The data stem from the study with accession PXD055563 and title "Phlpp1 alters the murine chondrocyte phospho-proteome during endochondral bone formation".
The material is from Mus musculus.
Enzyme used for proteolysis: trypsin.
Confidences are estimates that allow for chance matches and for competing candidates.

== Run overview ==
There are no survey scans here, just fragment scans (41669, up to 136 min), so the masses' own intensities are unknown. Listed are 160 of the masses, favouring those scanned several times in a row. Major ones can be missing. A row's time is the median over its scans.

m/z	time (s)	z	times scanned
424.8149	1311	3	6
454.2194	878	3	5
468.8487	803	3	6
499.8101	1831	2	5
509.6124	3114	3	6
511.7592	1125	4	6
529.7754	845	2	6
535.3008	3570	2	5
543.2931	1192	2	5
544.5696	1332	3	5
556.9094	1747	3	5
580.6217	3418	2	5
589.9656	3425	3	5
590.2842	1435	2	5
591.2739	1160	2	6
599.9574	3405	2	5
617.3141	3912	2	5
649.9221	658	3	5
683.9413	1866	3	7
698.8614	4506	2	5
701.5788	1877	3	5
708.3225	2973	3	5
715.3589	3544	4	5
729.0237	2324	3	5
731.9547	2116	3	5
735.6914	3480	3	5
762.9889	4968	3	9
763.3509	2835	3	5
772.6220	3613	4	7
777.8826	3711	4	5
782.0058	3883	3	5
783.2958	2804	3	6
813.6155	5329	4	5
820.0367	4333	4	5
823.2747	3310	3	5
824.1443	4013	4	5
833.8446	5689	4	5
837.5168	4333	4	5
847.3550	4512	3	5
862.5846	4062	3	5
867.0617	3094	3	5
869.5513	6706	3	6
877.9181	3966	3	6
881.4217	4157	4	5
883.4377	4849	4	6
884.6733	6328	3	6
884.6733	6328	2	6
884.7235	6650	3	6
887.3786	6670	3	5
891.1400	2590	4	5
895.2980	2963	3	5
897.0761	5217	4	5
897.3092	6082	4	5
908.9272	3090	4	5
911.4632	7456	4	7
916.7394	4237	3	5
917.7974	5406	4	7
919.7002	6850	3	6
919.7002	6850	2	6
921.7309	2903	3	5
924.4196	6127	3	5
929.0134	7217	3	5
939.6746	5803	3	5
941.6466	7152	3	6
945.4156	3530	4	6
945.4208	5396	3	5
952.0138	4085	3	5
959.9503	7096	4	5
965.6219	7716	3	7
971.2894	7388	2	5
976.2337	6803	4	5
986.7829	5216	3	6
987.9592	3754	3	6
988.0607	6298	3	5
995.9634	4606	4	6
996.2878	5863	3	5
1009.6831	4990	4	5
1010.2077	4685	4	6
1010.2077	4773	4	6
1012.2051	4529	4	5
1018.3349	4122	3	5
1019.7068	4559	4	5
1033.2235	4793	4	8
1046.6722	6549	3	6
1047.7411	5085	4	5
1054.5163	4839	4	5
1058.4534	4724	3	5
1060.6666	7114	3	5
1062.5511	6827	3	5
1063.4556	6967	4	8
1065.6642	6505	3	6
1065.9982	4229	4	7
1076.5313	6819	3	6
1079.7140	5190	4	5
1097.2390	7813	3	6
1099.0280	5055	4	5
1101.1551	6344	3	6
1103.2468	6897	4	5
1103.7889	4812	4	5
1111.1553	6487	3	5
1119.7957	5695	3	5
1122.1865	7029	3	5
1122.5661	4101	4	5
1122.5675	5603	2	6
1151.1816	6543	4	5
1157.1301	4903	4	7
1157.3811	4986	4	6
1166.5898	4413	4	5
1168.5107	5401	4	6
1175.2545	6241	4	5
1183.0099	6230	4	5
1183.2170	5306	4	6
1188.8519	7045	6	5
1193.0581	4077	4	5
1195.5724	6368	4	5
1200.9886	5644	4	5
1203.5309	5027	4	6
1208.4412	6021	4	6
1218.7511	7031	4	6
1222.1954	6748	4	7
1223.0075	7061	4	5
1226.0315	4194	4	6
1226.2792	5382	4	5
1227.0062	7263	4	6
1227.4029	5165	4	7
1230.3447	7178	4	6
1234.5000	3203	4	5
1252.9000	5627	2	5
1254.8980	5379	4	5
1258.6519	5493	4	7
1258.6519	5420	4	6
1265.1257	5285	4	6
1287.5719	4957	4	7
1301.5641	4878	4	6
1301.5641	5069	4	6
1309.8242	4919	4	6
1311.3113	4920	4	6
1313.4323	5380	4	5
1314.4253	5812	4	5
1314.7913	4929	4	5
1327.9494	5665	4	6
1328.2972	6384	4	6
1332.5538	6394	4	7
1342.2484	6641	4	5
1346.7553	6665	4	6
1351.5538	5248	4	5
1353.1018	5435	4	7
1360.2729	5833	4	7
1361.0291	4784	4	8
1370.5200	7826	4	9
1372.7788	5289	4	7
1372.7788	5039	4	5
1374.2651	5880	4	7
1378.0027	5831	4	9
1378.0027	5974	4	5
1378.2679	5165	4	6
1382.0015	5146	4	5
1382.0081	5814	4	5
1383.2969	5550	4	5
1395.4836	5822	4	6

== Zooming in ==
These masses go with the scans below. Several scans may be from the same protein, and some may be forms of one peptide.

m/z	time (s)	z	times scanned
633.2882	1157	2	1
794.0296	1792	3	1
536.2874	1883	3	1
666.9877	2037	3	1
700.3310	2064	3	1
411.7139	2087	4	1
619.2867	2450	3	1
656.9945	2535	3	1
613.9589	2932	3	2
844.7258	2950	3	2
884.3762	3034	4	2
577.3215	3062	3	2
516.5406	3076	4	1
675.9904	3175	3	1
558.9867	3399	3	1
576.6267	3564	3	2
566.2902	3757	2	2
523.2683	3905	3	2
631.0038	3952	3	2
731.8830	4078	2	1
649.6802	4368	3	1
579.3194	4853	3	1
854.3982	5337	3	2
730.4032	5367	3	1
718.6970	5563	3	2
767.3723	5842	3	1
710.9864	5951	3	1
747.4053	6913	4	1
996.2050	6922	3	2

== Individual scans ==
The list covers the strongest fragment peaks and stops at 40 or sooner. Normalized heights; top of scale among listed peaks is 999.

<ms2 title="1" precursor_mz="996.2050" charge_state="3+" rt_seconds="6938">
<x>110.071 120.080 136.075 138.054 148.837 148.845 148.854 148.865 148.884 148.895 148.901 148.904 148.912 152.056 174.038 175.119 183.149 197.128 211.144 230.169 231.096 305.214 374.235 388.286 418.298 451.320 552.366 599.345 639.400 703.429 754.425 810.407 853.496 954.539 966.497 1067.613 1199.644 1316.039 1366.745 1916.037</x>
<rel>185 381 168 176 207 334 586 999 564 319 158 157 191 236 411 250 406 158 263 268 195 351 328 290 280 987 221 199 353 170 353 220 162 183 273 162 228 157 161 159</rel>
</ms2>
Assignment: (+304.21)-S(+79.97)PQLGVQAGLEPILSSATVDSTK(+304.21)
Confidence: 0.99
Ion assignments: 451.320 is y1, 552.366 is y2, 639.400 is y3, 754.425 is y4, 853.496 is y5, 954.539 is y6, 1199.644 is y9, 810.407 is b4, 966.497 is b6, 599.345 is b3-H3PO4, 1067.613 is b8-H3PO4, 305.214 is intact tag

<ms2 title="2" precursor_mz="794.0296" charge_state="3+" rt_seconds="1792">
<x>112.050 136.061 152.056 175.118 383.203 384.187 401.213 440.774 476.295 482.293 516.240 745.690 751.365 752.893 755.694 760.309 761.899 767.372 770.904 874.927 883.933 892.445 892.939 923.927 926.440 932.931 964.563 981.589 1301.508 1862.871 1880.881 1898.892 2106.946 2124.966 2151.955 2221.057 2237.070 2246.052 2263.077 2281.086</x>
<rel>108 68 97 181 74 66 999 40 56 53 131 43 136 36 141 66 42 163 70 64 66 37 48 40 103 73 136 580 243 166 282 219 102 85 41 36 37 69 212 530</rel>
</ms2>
Assignment: (+304.21)-RPRPS(+79.97)TPAEEDEDDPER
Confidence: 0.65
Alternative assignments: (+304.21)-RPRPST(+79.97)PAEEDEDDPER - 0.25
These differ only in where the modification sits.
Ion assignments, assuming the first: 175.118 is y1, 401.213 is y3, 516.240 is y4, 760.309 is y6, 1301.508 is y11, 383.203 is y3-H2O, 384.187 is y3-NH3, 440.774 is b5-H3PO4^2, 981.589 is b6-H3PO4, 761.899 is b11-H3PO4^2, 883.933 is b13-H3PO4^2

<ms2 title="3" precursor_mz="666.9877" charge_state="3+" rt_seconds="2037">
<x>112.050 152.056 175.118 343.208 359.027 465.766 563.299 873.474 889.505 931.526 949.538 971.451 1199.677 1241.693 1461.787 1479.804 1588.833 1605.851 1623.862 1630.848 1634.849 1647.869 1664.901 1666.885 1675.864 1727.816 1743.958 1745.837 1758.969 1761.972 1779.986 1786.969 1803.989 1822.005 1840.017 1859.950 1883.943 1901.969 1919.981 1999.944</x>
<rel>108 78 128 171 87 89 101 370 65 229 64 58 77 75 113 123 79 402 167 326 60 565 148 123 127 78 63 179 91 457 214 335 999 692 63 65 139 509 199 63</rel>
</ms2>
Assignment: (+304.21)-EEART(+79.97)PPRPAS(+79.97)PAR
Confidence: 0.90
Ion assignments: 175.118 is y1, 343.208 is y3, 563.299 is b2, 971.451 is b5, 465.766 is y9-H3PO4^2, 873.474 is b5-H3PO4

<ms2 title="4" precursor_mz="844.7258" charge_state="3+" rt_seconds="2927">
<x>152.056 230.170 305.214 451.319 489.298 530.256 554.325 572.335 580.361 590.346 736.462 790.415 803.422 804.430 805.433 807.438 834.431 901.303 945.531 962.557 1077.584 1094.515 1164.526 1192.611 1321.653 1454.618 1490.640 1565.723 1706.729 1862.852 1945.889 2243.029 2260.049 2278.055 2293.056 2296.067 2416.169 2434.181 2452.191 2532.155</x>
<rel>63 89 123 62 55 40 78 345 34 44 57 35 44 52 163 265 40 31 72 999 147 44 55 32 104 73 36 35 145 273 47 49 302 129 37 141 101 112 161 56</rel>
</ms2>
Assignment: (+304.21)-PST(+79.97)PAEEDEDDPEREK(+304.21)
Confidence: 0.98
Ion assignments: 451.319 is y1, 580.361 is y2, 736.462 is y3, 962.557 is y5, 1077.584 is y6, 1192.611 is y7, 1321.653 is y8, 1565.723 is y10, 1862.852 is y13, 489.298 is b2, 945.531 is y5-NH3, 1945.889 is y14-H3PO4, 572.335 is b3-H3PO4, 2532.155 is parent, 305.214 is intact tag

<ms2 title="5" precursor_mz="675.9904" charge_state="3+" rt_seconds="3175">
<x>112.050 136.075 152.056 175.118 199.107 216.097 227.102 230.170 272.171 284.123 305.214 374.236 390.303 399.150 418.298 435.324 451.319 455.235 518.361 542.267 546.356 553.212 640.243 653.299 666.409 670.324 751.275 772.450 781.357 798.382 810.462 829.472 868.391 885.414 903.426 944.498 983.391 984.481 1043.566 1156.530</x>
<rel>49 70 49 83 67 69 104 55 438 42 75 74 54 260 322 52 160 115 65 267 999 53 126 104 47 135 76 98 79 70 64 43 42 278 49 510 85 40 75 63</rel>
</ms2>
Assignment: (+304.21)-LQPEGDVSQQSGGS(+79.97)PR
Confidence: 0.99
Ion assignments: 175.118 is y1, 272.171 is y2, 553.212 is y5, 640.243 is y6, 983.391 is y9, 418.298 is b1, 546.356 is b2, 772.450 is b4, 829.472 is b5, 944.498 is b6, 1043.566 is b7, 455.235 is y5-H3PO4, 542.267 is y6-H3PO4, 751.275 is y7-NH3, 798.382 is y8-H3PO4, 885.414 is y9-H3PO4, 984.481 is y10-H3PO4, 1156.530 is y12-H3PO4, 390.303 is a1, 518.361 is a2, 199.107 is int(PE-CO), 216.097 is int(SQ), 227.102 is int(PE), 284.123 is int(PEG), 399.150 is int(PEGD), 305.214 is intact tag

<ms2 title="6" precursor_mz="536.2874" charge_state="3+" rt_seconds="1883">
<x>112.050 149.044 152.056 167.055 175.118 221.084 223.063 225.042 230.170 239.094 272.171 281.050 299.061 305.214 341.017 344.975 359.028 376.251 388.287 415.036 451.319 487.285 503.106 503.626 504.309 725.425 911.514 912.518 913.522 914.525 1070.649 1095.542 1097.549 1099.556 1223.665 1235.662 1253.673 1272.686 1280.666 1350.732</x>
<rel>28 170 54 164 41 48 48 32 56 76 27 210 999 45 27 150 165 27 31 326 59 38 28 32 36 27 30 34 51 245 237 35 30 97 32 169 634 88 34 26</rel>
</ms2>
Assignment: no confident match

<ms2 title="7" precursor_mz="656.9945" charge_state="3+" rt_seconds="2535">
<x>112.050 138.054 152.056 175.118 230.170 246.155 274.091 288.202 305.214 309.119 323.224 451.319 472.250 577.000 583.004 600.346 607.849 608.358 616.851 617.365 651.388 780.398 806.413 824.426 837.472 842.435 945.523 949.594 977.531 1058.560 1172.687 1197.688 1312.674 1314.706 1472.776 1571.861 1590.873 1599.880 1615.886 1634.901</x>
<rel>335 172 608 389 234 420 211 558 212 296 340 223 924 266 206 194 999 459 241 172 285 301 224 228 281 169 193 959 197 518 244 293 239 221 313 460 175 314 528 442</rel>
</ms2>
Assignment: (+304.21)-EK(+304.21)T(+79.97)PATT(+79.97)PEAR
Confidence: 0.70
Alternative assignments: (+304.21)-EK(+304.21)T(+79.97)PAT(+79.97)TPEAR - 0.15
These differ only in where the modification sits.
Ion assignments, assuming the first: 175.118 is y1, 246.155 is y2, 472.250 is y4, 824.426 is y8-H3PO4, 949.594 is b3-H3PO4, 305.214 is intact tag

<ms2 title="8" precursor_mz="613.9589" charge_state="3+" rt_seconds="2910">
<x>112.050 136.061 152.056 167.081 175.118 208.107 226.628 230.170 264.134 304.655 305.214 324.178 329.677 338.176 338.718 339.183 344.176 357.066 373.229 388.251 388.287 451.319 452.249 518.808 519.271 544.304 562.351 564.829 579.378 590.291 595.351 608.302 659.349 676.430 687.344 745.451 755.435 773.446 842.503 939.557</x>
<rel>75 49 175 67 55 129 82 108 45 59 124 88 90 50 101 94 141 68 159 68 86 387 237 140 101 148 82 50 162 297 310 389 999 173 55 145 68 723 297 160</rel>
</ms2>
Assignment: (+304.21)-M(+15.99)SS(+79.97)PPPS(+79.97)PQK(+304.21)
Confidence: 0.75
Alternative assignments: (+304.21)-M(+15.99)S(+79.97)SPPPS(+79.97)PQK(+304.21) - 0.20
These differ only in where the modification sits.
Ion assignments, assuming the first: 451.319 is y1, 579.378 is y2, 676.430 is y3, 338.718 is y3^2, 519.271 is y6^2, 452.249 is b1, 562.351 is y2-NH3, 745.451 is y4-H3PO4, 373.229 is y4-H3PO4^2, 842.503 is y5-H3PO4, 939.557 is y6-H3PO4, 518.808 is y7-H3PO4^2, 608.302 is b3-H3PO4, 305.214 is intact tag

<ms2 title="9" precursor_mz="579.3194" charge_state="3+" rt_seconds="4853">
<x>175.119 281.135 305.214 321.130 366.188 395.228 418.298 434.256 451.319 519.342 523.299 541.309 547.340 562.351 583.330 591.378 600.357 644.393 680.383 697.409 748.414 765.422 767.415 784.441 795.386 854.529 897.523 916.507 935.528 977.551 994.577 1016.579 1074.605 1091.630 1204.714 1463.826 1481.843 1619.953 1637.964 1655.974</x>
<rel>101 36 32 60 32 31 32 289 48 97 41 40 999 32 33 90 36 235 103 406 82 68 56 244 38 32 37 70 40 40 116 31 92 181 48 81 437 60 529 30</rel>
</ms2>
Assignment: (+304.21)-ELPPLSPSLS(+79.97)RR
Confidence: 0.55
Alternative assignments: (+304.21)-ELPPLSPS(+79.97)LSRR - 0.45
These differ only in where the modification sits.
Ion assignments, assuming the first: 175.119 is y1, 795.386 is y6, 434.256 is b1, 547.340 is b2, 644.393 is b3, 854.529 is b5, 600.357 is y5-H3PO4, 697.409 is y6-H3PO4, 784.441 is y7-H3PO4, 897.523 is y8-H3PO4, 994.577 is y9-H3PO4, 1091.630 is y10-H3PO4, 1204.714 is y11-H3PO4, 519.342 is a2, 395.228 is int(PPLS), 305.214 is intact tag

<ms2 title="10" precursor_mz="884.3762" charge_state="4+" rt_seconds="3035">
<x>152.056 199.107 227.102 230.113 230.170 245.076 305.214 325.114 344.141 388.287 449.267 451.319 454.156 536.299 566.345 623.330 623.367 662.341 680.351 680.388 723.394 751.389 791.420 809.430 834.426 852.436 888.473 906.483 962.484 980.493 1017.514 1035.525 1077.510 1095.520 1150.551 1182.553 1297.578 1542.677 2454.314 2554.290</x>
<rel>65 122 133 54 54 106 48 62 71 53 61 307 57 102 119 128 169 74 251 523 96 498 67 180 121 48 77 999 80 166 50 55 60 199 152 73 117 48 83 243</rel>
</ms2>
Assignment: (+304.21)-GSSSGATQDSDSSATC(+57.02)S(+79.97)ADEVDEPEGGDK(+304.21)
Confidence: 0.60
Alternative assignments: (+304.21)-GSSSGATQDSDSSAT(+79.97)C(+57.02)SADEVDEPEGGDK(+304.21) - 0.20; (+304.21)-GSSSGATQDSDSS(+79.97)ATC(+57.02)SADEVDEPEGGDK(+304.21) - 0.10; (+304.21)-GSSSGATQDSDS(+79.97)SATC(+57.02)SADEVDEPEGGDK(+304.21) - 0.10
These differ only in where the modification sits.
Ion assignments, assuming the first: 451.319 is y1, 566.345 is y2, 623.367 is y3, 680.388 is y4, 809.430 is y5, 906.483 is y6, 1035.525 is y7, 1150.551 is y8, 449.267 is b2, 536.299 is b3, 623.330 is b4, 680.351 is b5, 751.389 is b6, 852.436 is b7, 980.493 is b8, 1095.520 is b9, 1182.553 is b10, 1297.578 is b11, 1542.677 is b14, 791.420 is y5-H2O, 888.473 is y6-H2O, 1017.514 is y7-H2O, 662.341 is b5-H2O, 834.426 is b7-H2O, 962.484 is b8-H2O, 1077.510 is b9-H2O, 723.394 is a6, 199.107 is int(EP-CO), 227.102 is int(EP), 230.113 is int(TQ), 245.076 is int(DE), 305.214 is intact tag

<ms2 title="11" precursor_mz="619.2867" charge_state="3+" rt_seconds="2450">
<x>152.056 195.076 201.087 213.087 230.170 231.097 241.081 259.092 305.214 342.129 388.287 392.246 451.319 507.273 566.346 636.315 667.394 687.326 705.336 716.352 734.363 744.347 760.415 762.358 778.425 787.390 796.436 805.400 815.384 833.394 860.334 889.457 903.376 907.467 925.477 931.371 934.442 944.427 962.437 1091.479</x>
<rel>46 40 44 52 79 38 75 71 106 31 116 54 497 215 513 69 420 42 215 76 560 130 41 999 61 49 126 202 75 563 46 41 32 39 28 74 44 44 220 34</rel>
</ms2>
Assignment: (+304.21)-SDES(+79.97)GAEETDK(+304.21)
Confidence: 0.99
Ion assignments: 451.319 is y1, 566.346 is y2, 667.394 is y3, 796.436 is y4, 925.477 is y5, 392.246 is b1, 507.273 is b2, 636.315 is b3, 860.334 is b5, 931.371 is b6, 778.425 is y4-H2O, 907.467 is y5-H2O, 705.336 is b4-H3PO4, 762.358 is b5-H3PO4, 833.394 is b6-H3PO4, 962.437 is b7-H3PO4, 1091.479 is b8-H3PO4, 903.376 is a6, 201.087 is int(AE), 213.087 is int(ET-H2O), 231.097 is int(ET), 241.081 is int(EE-H2O), 259.092 is int(EE), 305.214 is intact tag

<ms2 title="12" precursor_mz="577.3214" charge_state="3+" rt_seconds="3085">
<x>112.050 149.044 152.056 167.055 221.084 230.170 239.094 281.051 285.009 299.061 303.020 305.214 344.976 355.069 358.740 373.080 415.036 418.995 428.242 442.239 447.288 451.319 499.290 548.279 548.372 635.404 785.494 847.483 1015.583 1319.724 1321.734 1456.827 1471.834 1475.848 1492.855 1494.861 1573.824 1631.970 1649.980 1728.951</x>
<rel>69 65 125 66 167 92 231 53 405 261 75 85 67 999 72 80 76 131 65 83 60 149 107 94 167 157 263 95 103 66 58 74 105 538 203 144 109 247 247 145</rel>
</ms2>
Assignment: (+304.21)-AALRS(+79.97)PDSPK(+304.21)
Confidence: 0.99
Ion assignments: 451.319 is y1, 548.372 is y2, 635.404 is y3, 847.483 is y5, 447.288 is b2, 358.740 is b4^2, 442.239 is b5^2, 548.279 is b7^2, 785.494 is b5-H3PO4, 499.290 is b7-H3PO4^2, 305.214 is intact tag

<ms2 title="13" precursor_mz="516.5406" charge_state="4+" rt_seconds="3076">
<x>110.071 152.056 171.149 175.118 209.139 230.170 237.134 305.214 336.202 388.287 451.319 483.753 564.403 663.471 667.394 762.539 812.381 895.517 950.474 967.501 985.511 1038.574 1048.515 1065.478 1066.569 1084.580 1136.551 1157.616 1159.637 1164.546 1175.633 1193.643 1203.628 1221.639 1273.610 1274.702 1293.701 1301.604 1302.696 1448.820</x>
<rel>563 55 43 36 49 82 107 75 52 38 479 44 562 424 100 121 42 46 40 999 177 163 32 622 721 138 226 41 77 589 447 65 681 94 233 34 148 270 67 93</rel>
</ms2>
Assignment: (+304.21)-RHS(+79.97)GQDVHVVLK(+304.21)
Confidence: 0.99
Ion assignments: 451.319 is y1, 564.403 is y2, 663.471 is y3, 762.539 is y4, 1065.478 is b6, 1164.546 is b7, 1301.604 is b8, 667.394 is b3-H3PO4, 967.501 is b6-H3PO4, 1066.569 is b7-H3PO4, 1203.628 is b8-H3PO4, 1302.696 is b9-H3PO4, 1136.551 is a7, 1273.610 is a8, 209.139 is int(VH-CO), 237.134 is int(VH), 336.202 is int(VHV), 110.071 is imm. H, 305.214 is intact tag

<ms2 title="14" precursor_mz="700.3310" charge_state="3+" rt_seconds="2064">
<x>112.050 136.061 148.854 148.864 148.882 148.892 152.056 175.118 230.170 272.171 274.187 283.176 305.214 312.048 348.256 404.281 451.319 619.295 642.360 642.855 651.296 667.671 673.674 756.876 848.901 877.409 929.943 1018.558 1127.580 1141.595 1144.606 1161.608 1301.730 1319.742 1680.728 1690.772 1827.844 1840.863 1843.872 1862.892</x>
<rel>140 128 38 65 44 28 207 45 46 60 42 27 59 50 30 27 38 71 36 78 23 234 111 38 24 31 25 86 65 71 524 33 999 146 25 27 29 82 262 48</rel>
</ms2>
Assignment: (+304.21)-S(+79.97)DESGAEETDK(+304.21)SR
Confidence: 0.25
Alternative assignments: (+304.21)-SDESGAEETDK(+304.21)S(+79.97)R - 0.15; (+304.21)-SDESGAEET(+79.97)DK(+304.21)SR - 0.15; (+304.21)-SDES(+79.97)GAEETDK(+304.21)SR - 0.05
These differ only in where the modification sits.
Ion assignments, assuming the first: 175.118 is y1, 756.876 is y11^2, 667.671 is parent-H3PO4^3, 305.214 is intact tag

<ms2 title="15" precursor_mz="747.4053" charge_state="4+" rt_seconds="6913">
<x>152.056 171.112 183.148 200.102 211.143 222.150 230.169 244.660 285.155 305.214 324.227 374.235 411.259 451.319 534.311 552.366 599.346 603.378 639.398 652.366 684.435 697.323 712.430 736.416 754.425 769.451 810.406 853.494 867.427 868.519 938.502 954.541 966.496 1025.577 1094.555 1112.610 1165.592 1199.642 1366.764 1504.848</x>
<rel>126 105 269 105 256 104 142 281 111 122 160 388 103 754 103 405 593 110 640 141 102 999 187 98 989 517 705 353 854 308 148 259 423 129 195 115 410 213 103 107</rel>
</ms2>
Same neutral mass as scan 1, at another charge and at about the same time. Shared peaks include scan 1's b6, y1, y2, y3, y4, y5, y6 and y9.
Assignment: (+304.21)-S(+79.97)PQLGVQAGLEPILSSATVDSTK(+304.21)
Confidence: 0.99
Ion assignments: 451.319 is y1, 552.366 is y2, 639.398 is y3, 754.425 is y4, 853.494 is y5, 954.541 is y6, 1025.577 is y7, 1112.610 is y8, 1199.642 is y9, 697.323 is b3, 810.406 is b4, 867.427 is b5, 966.496 is b6, 1094.555 is b7, 1165.592 is b8, 736.416 is y4-H2O, 1504.848 is y12-H2O, 599.346 is b3-H3PO4, 712.430 is b4-H3PO4, 769.451 is b5-H3PO4, 868.519 is b6-H3PO4, 1366.764 is b11-H3PO4, 938.502 is a6, 171.112 is int(LG), 183.148 is int(PI-CO), 200.102 is int(QA), 211.143 is int(PI), 285.155 is int(GVQ), 324.227 is int(PIL), 411.259 is int(PILS), 305.214 is intact tag

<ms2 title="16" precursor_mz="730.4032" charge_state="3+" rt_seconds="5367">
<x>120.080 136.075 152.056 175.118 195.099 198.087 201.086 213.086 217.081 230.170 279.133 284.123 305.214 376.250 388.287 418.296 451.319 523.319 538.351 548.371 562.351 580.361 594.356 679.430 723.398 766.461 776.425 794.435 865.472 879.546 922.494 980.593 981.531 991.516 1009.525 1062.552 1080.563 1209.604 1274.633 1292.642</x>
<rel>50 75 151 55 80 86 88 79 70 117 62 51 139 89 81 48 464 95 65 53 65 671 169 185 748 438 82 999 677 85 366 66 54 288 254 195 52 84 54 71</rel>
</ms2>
Assignment: (+304.21)-AFAEAAGSAETLSVEK(+304.21)
Confidence: 0.99
Ion assignments: 451.319 is y1, 580.361 is y2, 679.430 is y3, 766.461 is y4, 879.546 is y5, 980.593 is y6, 376.250 is b1, 523.319 is b2, 594.356 is b3, 723.398 is b4, 794.435 is b5, 865.472 is b6, 922.494 is b7, 1009.525 is b8, 1080.563 is b9, 1209.604 is b10, 562.351 is y2-H2O, 776.425 is b5-H2O, 991.516 is b8-H2O, 1062.552 is b9-H2O, 1292.642 is b11-H2O, 981.531 is a8, 201.086 is int(AE), 120.080 is imm. F, 305.214 is intact tag

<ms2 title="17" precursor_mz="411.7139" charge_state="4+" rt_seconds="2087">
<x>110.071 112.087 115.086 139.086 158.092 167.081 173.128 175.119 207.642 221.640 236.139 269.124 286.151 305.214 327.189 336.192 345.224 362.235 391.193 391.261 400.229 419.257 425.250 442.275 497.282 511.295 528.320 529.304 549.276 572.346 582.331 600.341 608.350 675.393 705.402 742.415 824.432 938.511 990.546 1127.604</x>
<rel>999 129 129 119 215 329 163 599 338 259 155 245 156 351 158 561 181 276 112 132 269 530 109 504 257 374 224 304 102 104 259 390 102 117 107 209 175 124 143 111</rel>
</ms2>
Assignment: (+304.21)-GGHERPPS(+79.97)PGLR
Confidence: 0.99
Ion assignments: 175.119 is y1, 345.224 is y3, 442.275 is y4, 221.640 is y4^2, 362.235 is b1, 419.257 is b2, 938.511 is b6, 158.092 is y1-NH3, 425.250 is y4-NH3, 511.295 is y5-H3PO4, 608.350 is y6-H3PO4, 705.402 is y7-H3PO4, 990.546 is y9-H3PO4, 1127.604 is y10-H3PO4, 824.432 is b5-NH3, 391.261 is a2, 528.320 is a3, 286.151 is int(ER), 110.071 is imm. H, 112.087 is imm. R-NH3, 305.214 is intact tag

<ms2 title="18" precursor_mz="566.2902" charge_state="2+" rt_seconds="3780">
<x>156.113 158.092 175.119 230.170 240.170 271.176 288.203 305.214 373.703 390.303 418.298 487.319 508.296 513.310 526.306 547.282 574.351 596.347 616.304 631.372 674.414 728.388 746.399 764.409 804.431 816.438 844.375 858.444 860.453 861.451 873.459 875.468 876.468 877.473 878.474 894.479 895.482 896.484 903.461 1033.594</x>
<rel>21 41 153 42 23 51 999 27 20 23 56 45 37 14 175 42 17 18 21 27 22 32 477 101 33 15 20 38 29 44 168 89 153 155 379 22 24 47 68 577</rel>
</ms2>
Assignment: (+304.21)-LS(+79.97)SGDLR
Confidence: 0.98
Ion assignments: 175.119 is y1, 288.203 is y2, 547.282 is y5, 418.298 is b1, 844.375 is b5, 158.092 is y1-NH3, 271.176 is y2-NH3, 616.304 is y6-H3PO4, 487.319 is b2-H3PO4, 574.351 is b3-H3PO4, 631.372 is b4-H3PO4, 746.399 is b5-H3PO4, 390.303 is a1, 305.214 is intact tag

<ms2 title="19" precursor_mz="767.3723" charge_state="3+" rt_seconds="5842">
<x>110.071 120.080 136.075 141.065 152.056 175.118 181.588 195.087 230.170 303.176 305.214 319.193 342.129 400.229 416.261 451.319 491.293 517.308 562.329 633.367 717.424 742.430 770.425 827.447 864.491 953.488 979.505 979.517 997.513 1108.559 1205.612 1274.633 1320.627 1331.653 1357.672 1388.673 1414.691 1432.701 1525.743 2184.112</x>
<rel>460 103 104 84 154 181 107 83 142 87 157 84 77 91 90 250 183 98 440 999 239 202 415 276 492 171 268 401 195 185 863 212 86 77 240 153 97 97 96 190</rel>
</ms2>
Assignment: (+304.21)-WAAHGTS(+79.97)PEDFSLTLGAR
Confidence: 0.95
Ion assignments: 175.118 is y1, 303.176 is y3, 416.261 is y4, 517.308 is y5, 717.424 is y7, 864.491 is y8, 979.517 is y9, 1108.559 is y10, 1205.612 is y11, 491.293 is b1, 562.329 is b2, 633.367 is b3, 770.425 is b4, 827.447 is b5, 1274.633 is y12-H3PO4, 1432.701 is y14-H3PO4, 997.513 is b7-H3PO4, 742.430 is a4, 195.087 is int(HG), 342.129 is int(PED), 110.071 is imm. H, 120.080 is imm. F, 305.214 is intact tag

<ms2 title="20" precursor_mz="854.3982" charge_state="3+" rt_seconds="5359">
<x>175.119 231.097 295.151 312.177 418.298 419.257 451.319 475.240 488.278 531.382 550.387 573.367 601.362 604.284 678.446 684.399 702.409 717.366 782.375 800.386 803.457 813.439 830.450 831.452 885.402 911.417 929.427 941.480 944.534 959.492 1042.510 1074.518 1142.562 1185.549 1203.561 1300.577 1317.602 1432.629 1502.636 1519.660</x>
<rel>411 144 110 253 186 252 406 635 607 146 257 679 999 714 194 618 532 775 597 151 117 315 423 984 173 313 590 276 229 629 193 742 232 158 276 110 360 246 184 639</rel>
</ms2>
Assignment: (+304.21)-NS(+79.97)ITEISDNEDELLEYHR
Confidence: 0.99
Ion assignments: 175.119 is y1, 312.177 is y2, 475.240 is y3, 604.284 is y4, 717.366 is y5, 830.450 is y6, 959.492 is y7, 1074.518 is y8, 1203.561 is y9, 1317.602 is y10, 1432.629 is y11, 1519.660 is y12, 419.257 is b1, 800.386 is b4, 929.427 is b5, 1042.510 is b6, 295.151 is y2-NH3, 941.480 is y7-H2O, 1185.549 is y9-H2O, 1300.577 is y10-NH3, 1502.636 is y12-NH3, 488.278 is b2-H3PO4, 601.362 is b3-H3PO4, 702.409 is b4-H3PO4, 782.375 is b4-H2O, 831.452 is b5-H3PO4, 911.417 is b5-H2O, 944.534 is b6-H3PO4, 231.097 is int(TE)

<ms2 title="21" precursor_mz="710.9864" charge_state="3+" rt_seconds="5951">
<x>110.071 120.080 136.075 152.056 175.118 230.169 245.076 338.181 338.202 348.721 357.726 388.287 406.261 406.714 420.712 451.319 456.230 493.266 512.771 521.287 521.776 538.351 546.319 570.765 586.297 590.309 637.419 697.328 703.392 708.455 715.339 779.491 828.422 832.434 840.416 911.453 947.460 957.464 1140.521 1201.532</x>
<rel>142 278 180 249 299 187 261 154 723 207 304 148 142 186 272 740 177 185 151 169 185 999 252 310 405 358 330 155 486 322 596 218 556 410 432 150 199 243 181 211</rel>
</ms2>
Assignment: (+304.21)-TDS(+79.97)LEDEEIETFYR
Confidence: 0.99
Ion assignments: 175.118 is y1, 338.181 is y2, 586.297 is y4, 715.339 is y5, 828.422 is y6, 957.464 is y7, 1201.532 is y9, 406.261 is b1, 521.287 is b2, 697.328 is y5-H2O, 590.309 is b3-H3PO4, 703.392 is b4-H3PO4, 832.434 is b5-H3PO4, 947.460 is b6-H3PO4, 120.080 is imm. F, 136.075 is imm. Y

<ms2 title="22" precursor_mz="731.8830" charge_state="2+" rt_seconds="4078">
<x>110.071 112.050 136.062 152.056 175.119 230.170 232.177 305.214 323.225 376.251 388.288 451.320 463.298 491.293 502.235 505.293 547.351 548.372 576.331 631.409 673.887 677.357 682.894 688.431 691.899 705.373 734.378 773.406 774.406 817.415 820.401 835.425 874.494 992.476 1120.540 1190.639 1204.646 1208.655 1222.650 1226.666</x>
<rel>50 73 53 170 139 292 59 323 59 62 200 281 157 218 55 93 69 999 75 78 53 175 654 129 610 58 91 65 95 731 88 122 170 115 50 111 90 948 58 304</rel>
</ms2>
Assignment: (+304.21)-WGEGT(+79.97)PK(+304.21)
Confidence: 0.99
Ion assignments: 451.320 is y1, 548.372 is y2, 491.293 is b1, 677.357 is b3, 734.378 is b4, 631.409 is y3-H3PO4, 688.431 is y4-H3PO4, 874.494 is y6-H3PO4, 817.415 is b5-H3PO4, 463.298 is a1, 682.894 is parent-H3PO4^2, 305.214 is intact tag

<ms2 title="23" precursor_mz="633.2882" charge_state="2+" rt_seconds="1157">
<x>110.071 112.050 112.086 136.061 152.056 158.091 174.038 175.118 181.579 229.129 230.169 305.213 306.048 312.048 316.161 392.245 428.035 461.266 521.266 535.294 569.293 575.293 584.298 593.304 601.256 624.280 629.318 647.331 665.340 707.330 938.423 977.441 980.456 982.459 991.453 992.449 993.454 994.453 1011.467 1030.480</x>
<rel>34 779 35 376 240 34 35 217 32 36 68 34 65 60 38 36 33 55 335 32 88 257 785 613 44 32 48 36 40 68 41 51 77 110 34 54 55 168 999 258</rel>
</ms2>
Assignment: (+304.21)-SS(+79.97)ADSTSAR
Confidence: 0.90
Alternative assignments: (+304.21)-S(+79.97)SADSTSAR - 0.05
These differ only in where the modification sits.
Ion assignments, assuming the first: 175.118 is y1, 521.266 is y5, 707.330 is y7, 392.245 is b1, 158.091 is y1-NH3, 229.129 is y2-NH3, 316.161 is y3-NH3, 461.266 is b2-H3PO4, 647.331 is b4-H3PO4, 584.298 is parent-H3PO4^2, 624.280 is parent-H2O^2, 112.086 is imm. R-NH3, 305.213 is intact tag

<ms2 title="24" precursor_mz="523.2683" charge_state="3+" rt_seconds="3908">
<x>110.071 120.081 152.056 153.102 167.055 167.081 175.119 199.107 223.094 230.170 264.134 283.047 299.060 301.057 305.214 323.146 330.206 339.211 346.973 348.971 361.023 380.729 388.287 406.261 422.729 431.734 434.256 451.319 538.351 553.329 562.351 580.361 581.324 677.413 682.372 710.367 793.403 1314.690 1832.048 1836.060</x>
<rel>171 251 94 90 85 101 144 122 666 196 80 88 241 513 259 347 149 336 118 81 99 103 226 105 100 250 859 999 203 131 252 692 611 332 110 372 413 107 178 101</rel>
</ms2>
Assignment: (+304.21)-EFET(+79.97)PEK(+304.21)
Confidence: 0.99
Ion assignments: 451.319 is y1, 580.361 is y2, 677.413 is y3, 339.211 is y3^2, 434.256 is b1, 581.324 is b2, 710.367 is b3, 562.351 is y2-H2O, 330.206 is y3-H2O^2, 380.729 is y4-H3PO4^2, 793.403 is b4-H3PO4, 406.261 is a1, 553.329 is a2, 682.372 is a3, 120.081 is imm. F, 305.214 is intact tag

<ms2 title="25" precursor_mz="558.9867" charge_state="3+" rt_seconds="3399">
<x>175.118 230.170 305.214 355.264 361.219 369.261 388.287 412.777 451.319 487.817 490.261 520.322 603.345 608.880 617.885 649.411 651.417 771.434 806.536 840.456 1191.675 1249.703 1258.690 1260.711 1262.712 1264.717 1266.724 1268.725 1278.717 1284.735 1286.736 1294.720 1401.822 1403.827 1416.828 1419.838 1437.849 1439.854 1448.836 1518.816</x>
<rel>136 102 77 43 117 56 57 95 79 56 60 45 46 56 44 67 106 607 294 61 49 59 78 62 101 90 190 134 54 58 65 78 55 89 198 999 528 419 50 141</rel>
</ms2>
Assignment: (+304.21)-K(+304.21)S(+79.97)PAIEVSR
Confidence: 0.99
Ion assignments: 175.118 is y1, 361.219 is y3, 490.261 is y4, 603.345 is y5, 771.434 is y7, 369.261 is b1^2, 840.456 is y8-H3PO4, 806.536 is b2-H3PO4, 487.817 is b4-H3PO4^2, 608.880 is b6-H3PO4^2, 305.214 is intact tag

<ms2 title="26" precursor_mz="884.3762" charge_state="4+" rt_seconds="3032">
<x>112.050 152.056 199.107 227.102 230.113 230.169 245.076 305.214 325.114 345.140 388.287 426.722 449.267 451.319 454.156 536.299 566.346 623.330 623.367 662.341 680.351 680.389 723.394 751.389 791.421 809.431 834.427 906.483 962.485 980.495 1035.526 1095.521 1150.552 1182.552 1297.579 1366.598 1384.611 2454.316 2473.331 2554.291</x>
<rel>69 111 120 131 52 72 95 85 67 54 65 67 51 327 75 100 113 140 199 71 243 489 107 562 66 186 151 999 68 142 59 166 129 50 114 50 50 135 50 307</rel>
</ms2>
Assignment: (+304.21)-GSSSGATQDSDSSATC(+57.02)S(+79.97)ADEVDEPEGGDK(+304.21)
Confidence: 0.40
Alternative assignments: (+304.21)-GSSSGATQDSDSS(+79.97)ATC(+57.02)SADEVDEPEGGDK(+304.21) - 0.30; (+304.21)-GSSSGATQDSDSSAT(+79.97)C(+57.02)SADEVDEPEGGDK(+304.21) - 0.20; (+304.21)-GSSSGATQDSDS(+79.97)SATC(+57.02)SADEVDEPEGGDK(+304.21) - 0.05
These differ only in where the modification sits.
Ion assignments, assuming the first: 451.319 is y1, 566.346 is y2, 623.367 is y3, 680.389 is y4, 809.431 is y5, 906.483 is y6, 1035.526 is y7, 1150.552 is y8, 449.267 is b2, 536.299 is b3, 623.330 is b4, 680.351 is b5, 751.389 is b6, 980.495 is b8, 1095.521 is b9, 1182.552 is b10, 1297.579 is b11, 1384.611 is b12, 791.421 is y5-H2O, 662.341 is b5-H2O, 834.427 is b7-H2O, 962.485 is b8-H2O, 1366.598 is b12-H2O, 723.394 is a6, 199.107 is int(EP-CO), 227.102 is int(EP), 230.113 is int(TQ), 245.076 is int(DE), 345.140 is int(TQD), 305.214 is intact tag

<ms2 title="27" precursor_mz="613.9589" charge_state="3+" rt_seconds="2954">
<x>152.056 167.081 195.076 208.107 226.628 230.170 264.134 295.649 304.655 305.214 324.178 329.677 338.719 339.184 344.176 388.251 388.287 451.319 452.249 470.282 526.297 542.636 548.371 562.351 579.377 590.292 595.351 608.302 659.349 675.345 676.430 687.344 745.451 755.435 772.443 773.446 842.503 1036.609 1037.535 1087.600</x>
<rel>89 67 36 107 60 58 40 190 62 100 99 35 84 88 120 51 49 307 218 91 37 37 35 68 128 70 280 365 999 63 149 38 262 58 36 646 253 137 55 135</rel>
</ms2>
Assignment: (+304.21)-M(+15.99)SS(+79.97)PPPS(+79.97)PQK(+304.21)
Confidence: 0.80
Alternative assignments: (+304.21)-M(+15.99)S(+79.97)SPPPS(+79.97)PQK(+304.21) - 0.20
These differ only in where the modification sits.
Ion assignments, assuming the first: 451.319 is y1, 579.377 is y2, 676.430 is y3, 338.719 is y3^2, 1037.535 is y6, 452.249 is b1, 562.351 is y2-NH3, 745.451 is y4-H3PO4, 842.503 is y5-H3PO4, 470.282 is y6-H3PO4^2, 1036.609 is y7-H3PO4, 608.302 is b3-H3PO4, 305.214 is intact tag

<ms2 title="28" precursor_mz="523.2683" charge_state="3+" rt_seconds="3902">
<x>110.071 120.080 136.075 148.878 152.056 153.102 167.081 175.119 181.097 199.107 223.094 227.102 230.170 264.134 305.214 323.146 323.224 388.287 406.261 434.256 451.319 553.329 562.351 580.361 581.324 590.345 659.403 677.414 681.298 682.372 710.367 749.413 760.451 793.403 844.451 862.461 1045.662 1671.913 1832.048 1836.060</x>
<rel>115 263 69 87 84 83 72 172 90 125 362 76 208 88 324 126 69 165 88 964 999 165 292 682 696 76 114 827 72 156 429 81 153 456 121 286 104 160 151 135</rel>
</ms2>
Same precursor as scan 24 and at about the same time. Recurring here: that scan's b1, b2, b3, y1, y2 and y3.
Assignment: (+304.21)-EFET(+79.97)PEK(+304.21)
Confidence: 0.99
Ion assignments: 451.319 is y1, 580.361 is y2, 677.414 is y3, 434.256 is b1, 581.324 is b2, 710.367 is b3, 562.351 is y2-H2O, 659.403 is y3-H2O, 760.451 is y4-H3PO4, 793.403 is b4-H3PO4, 406.261 is a1, 553.329 is a2, 682.372 is a3, 199.107 is int(PE-CO), 227.102 is int(PE), 120.080 is imm. F, 305.214 is intact tag

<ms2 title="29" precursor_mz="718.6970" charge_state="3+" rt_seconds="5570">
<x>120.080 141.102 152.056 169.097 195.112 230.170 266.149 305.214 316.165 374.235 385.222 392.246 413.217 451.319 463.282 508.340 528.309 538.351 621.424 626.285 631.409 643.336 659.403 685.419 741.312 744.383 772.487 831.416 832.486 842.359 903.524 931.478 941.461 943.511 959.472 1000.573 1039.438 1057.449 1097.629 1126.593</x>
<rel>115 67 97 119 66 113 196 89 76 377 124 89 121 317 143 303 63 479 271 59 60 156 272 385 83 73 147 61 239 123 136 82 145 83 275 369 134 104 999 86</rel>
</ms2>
Assignment: (+304.21)-SPGN(+0.98)T(+79.97)SQPPAFFSK(+304.21)
Confidence: 0.90
Ion assignments: 451.319 is y1, 538.351 is y2, 685.419 is y3, 832.486 is y4, 903.524 is y5, 1000.573 is y6, 1097.629 is y7, 392.246 is b1, 842.359 is b5, 1057.449 is b7, 528.309 is b3-H2O, 643.336 is b4-H2O, 744.383 is b5-H3PO4, 831.416 is b6-H3PO4, 959.472 is b7-H3PO4, 1039.438 is b7-H2O, 141.102 is int(PA-CO), 169.097 is int(PA), 195.112 is int(PP), 266.149 is int(PPA), 316.165 is int(PAF), 413.217 is int(PPAF), 120.080 is imm. F, 305.214 is intact tag

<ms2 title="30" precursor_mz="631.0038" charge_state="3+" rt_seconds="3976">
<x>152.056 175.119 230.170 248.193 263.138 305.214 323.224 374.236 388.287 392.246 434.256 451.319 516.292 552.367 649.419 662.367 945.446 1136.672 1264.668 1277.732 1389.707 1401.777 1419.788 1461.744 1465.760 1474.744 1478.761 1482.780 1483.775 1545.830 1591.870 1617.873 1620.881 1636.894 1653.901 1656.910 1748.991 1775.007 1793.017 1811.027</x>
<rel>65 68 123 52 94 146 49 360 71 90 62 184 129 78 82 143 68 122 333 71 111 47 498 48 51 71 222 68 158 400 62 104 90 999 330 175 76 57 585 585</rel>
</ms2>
Assignment: (+304.21)-S(+79.97)PGETSK(+304.21)PRPF
Confidence: 0.80
Ion assignments: 263.138 is y2, 516.292 is y4, 1136.672 is y7, 1419.788 is y10, 1401.777 is y10-H2O, 1277.732 is b7-H3PO4, 305.214 is intact tag

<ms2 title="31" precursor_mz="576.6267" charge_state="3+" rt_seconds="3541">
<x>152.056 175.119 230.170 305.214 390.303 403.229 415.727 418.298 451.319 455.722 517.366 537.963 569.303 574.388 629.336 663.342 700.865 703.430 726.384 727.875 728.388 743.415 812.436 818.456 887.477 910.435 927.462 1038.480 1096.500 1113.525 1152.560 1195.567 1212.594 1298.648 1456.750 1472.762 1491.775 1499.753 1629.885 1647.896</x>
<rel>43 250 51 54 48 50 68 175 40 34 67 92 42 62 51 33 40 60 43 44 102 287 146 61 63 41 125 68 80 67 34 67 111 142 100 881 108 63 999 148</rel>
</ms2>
Assignment: (+304.21)-IVGEDS(+79.97)PSRLDR
Confidence: 0.99
Ion assignments: 175.119 is y1, 403.229 is y3, 743.415 is y6, 418.298 is b1, 517.366 is b2, 574.388 is b3, 703.430 is b4, 818.456 is b5, 629.336 is y5-NH3, 726.384 is y6-NH3, 812.436 is y7-H3PO4, 927.462 is y8-H3PO4, 1113.525 is y10-H3PO4, 1212.594 is y11-H3PO4, 887.477 is b6-H3PO4, 728.388 is b11-H3PO4^2, 390.303 is a1, 569.303 is int(PSRLD), 305.214 is intact tag

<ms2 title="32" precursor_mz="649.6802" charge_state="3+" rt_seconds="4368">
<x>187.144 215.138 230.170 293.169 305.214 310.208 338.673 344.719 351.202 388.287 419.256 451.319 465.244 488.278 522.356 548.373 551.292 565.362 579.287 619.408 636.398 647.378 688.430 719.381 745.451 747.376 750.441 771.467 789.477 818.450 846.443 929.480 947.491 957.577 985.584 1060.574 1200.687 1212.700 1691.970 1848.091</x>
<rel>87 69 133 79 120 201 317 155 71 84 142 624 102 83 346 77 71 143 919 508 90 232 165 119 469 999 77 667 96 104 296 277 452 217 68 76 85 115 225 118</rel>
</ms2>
Assignment: (+304.21)-NC(+57.02)PAVTLTS(+79.97)PAK(+304.21)
Confidence: 0.98
Ion assignments: 451.319 is y1, 522.356 is y2, 619.408 is y3, 310.208 is y3^2, 551.292 is y7^2, 419.256 is b1, 579.287 is b2, 747.376 is b4, 846.443 is b5, 947.491 is b6, 1060.574 is b7, 688.430 is y4-H3PO4, 344.719 is y4-H3PO4^2, 789.477 is y5-H3PO4, 929.480 is b6-H2O, 719.381 is a4, 818.450 is a5, 187.144 is int(TL-CO), 215.138 is int(TL), 305.214 is intact tag

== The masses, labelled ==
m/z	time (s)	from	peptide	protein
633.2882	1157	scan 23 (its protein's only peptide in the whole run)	(+304.21)-SS(+79.97)ADSTSAR (site uncertain)	Apc (rests on one peptide)
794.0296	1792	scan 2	(+304.21)-RPRPS(+79.97)TPAEEDEDDPER (site uncertain)	Setd1a
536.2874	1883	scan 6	unassigned	-
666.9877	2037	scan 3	(+304.21)-EEART(+79.97)PPRPAS(+79.97)PAR	Setd1a
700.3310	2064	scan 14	(+304.21)-S(+79.97)DESGAEETDK(+304.21)SR (only a guess)	Thoc2, if the peptide is right
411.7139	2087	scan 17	(+304.21)-GGHERPPS(+79.97)PGLR	Phldb1
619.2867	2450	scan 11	(+304.21)-SDES(+79.97)GAEETDK(+304.21)	Thoc2
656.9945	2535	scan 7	(+304.21)-EK(+304.21)T(+79.97)PATT(+79.97)PEAR (site uncertain)	Thoc2
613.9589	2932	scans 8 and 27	(+304.21)-M(+15.99)SS(+79.97)PPPS(+79.97)PQK(+304.21) (site uncertain)	Fndc3a
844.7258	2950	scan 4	(+304.21)-PST(+79.97)PAEEDEDDPEREK(+304.21)	Setd1a
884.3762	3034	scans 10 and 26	(+304.21)-GSSSGATQDSDSSATC(+57.02)S(+79.97)ADEVDEPEGGDK(+304.21) (site uncertain)	Ncor2
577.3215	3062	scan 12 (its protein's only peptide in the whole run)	(+304.21)-AALRS(+79.97)PDSPK(+304.21)	E2f3 (rests on one peptide)
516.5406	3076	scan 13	(+304.21)-RHS(+79.97)GQDVHVVLK(+304.21)	Nsfl1c
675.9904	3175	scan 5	(+304.21)-LQPEGDVSQQSGGS(+79.97)PR	Ncor2
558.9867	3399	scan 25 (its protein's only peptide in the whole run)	(+304.21)-K(+304.21)S(+79.97)PAIEVSR	Zgrf1 (rests on one peptide)
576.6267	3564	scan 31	(+304.21)-IVGEDS(+79.97)PSRLDR	Ncor2
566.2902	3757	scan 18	(+304.21)-LS(+79.97)SGDLR	Phldb1
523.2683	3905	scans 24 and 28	(+304.21)-EFET(+79.97)PEK(+304.21)	Nop58
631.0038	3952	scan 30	(+304.21)-S(+79.97)PGETSK(+304.21)PRPF (uncertain)	Nsfl1c, if the peptide is right
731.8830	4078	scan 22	(+304.21)-WGEGT(+79.97)PK(+304.21)	Fndc3a
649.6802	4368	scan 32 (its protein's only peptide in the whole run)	(+304.21)-NC(+57.02)PAVTLTS(+79.97)PAK(+304.21)	Tcf20 (rests on one peptide)
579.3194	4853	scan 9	(+304.21)-ELPPLSPSLS(+79.97)RR (site uncertain)	Phldb1
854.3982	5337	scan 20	(+304.21)-NS(+79.97)ITEISDNEDELLEYHR	Phldb1
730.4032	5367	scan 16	(+304.21)-AFAEAAGSAETLSVEK(+304.21)	Plcd1
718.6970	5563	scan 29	(+304.21)-SPGN(+0.98)T(+79.97)SQPPAFFSK(+304.21)	Ncor2
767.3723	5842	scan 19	(+304.21)-WAAHGTS(+79.97)PEDFSLTLGAR	Phldb1
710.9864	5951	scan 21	(+304.21)-TDS(+79.97)LEDEEIETFYR	Plcd1
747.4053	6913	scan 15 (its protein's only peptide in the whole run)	(+304.21)-S(+79.97)PQLGVQAGLEPILSSATVDSTK(+304.21)	Ankle2 (rests on one peptide)
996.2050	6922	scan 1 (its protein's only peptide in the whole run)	(+304.21)-S(+79.97)PQLGVQAGLEPILSSATVDSTK(+304.21)	Ankle2 (rests on one peptide)

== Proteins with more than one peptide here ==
- Scans 2, 3 and 4: 3 peptides of Histone-lysine N-methyltransferase SETD1A (Setd1a, E9PYH6). These scans cover residues 467-480 and 926-944 of its 1716 residues.
- Scans 5, 10, 26, 29 and 31: 4 peptides of Nuclear receptor corepressor 2 (Ncor2, Q9WU42). These scans cover residues 905-933, 1003-1018, 1215-1226 and 2215-2228 of its 2472 residues.
- Scans 7 and 11: 2 peptides of THO complex subunit 2 (Thoc2, B1AZI6). These scans cover residues 1219-1229 and 1283-1293 of its 1594 residues. Scan 14 may belong here too.
- Scans 8, 22 and 27: 2 peptides of Fibronectin type-III domain-containing protein 3A (Fndc3a, Q8BX90). These scans cover residues 201-210 and 971-977 of its 1198 residues.
- Scans 9, 17, 18, 19 and 20: 5 peptides of Pleckstrin homology-like domain family B member 1 (Phldb1, Q6PDH0). These scans cover residues 318-329, 458-469, 497-514, 564-570 and 579-596 of its 1371 residues.
- Scans 16 and 21: 2 peptides of 1-phosphatidylinositol 4,5-bisphosphate phosphodiesterase delta-1 (Plcd1, Q8R3B1). These scans cover residues 193-206 and 217-232 of its 756 residues.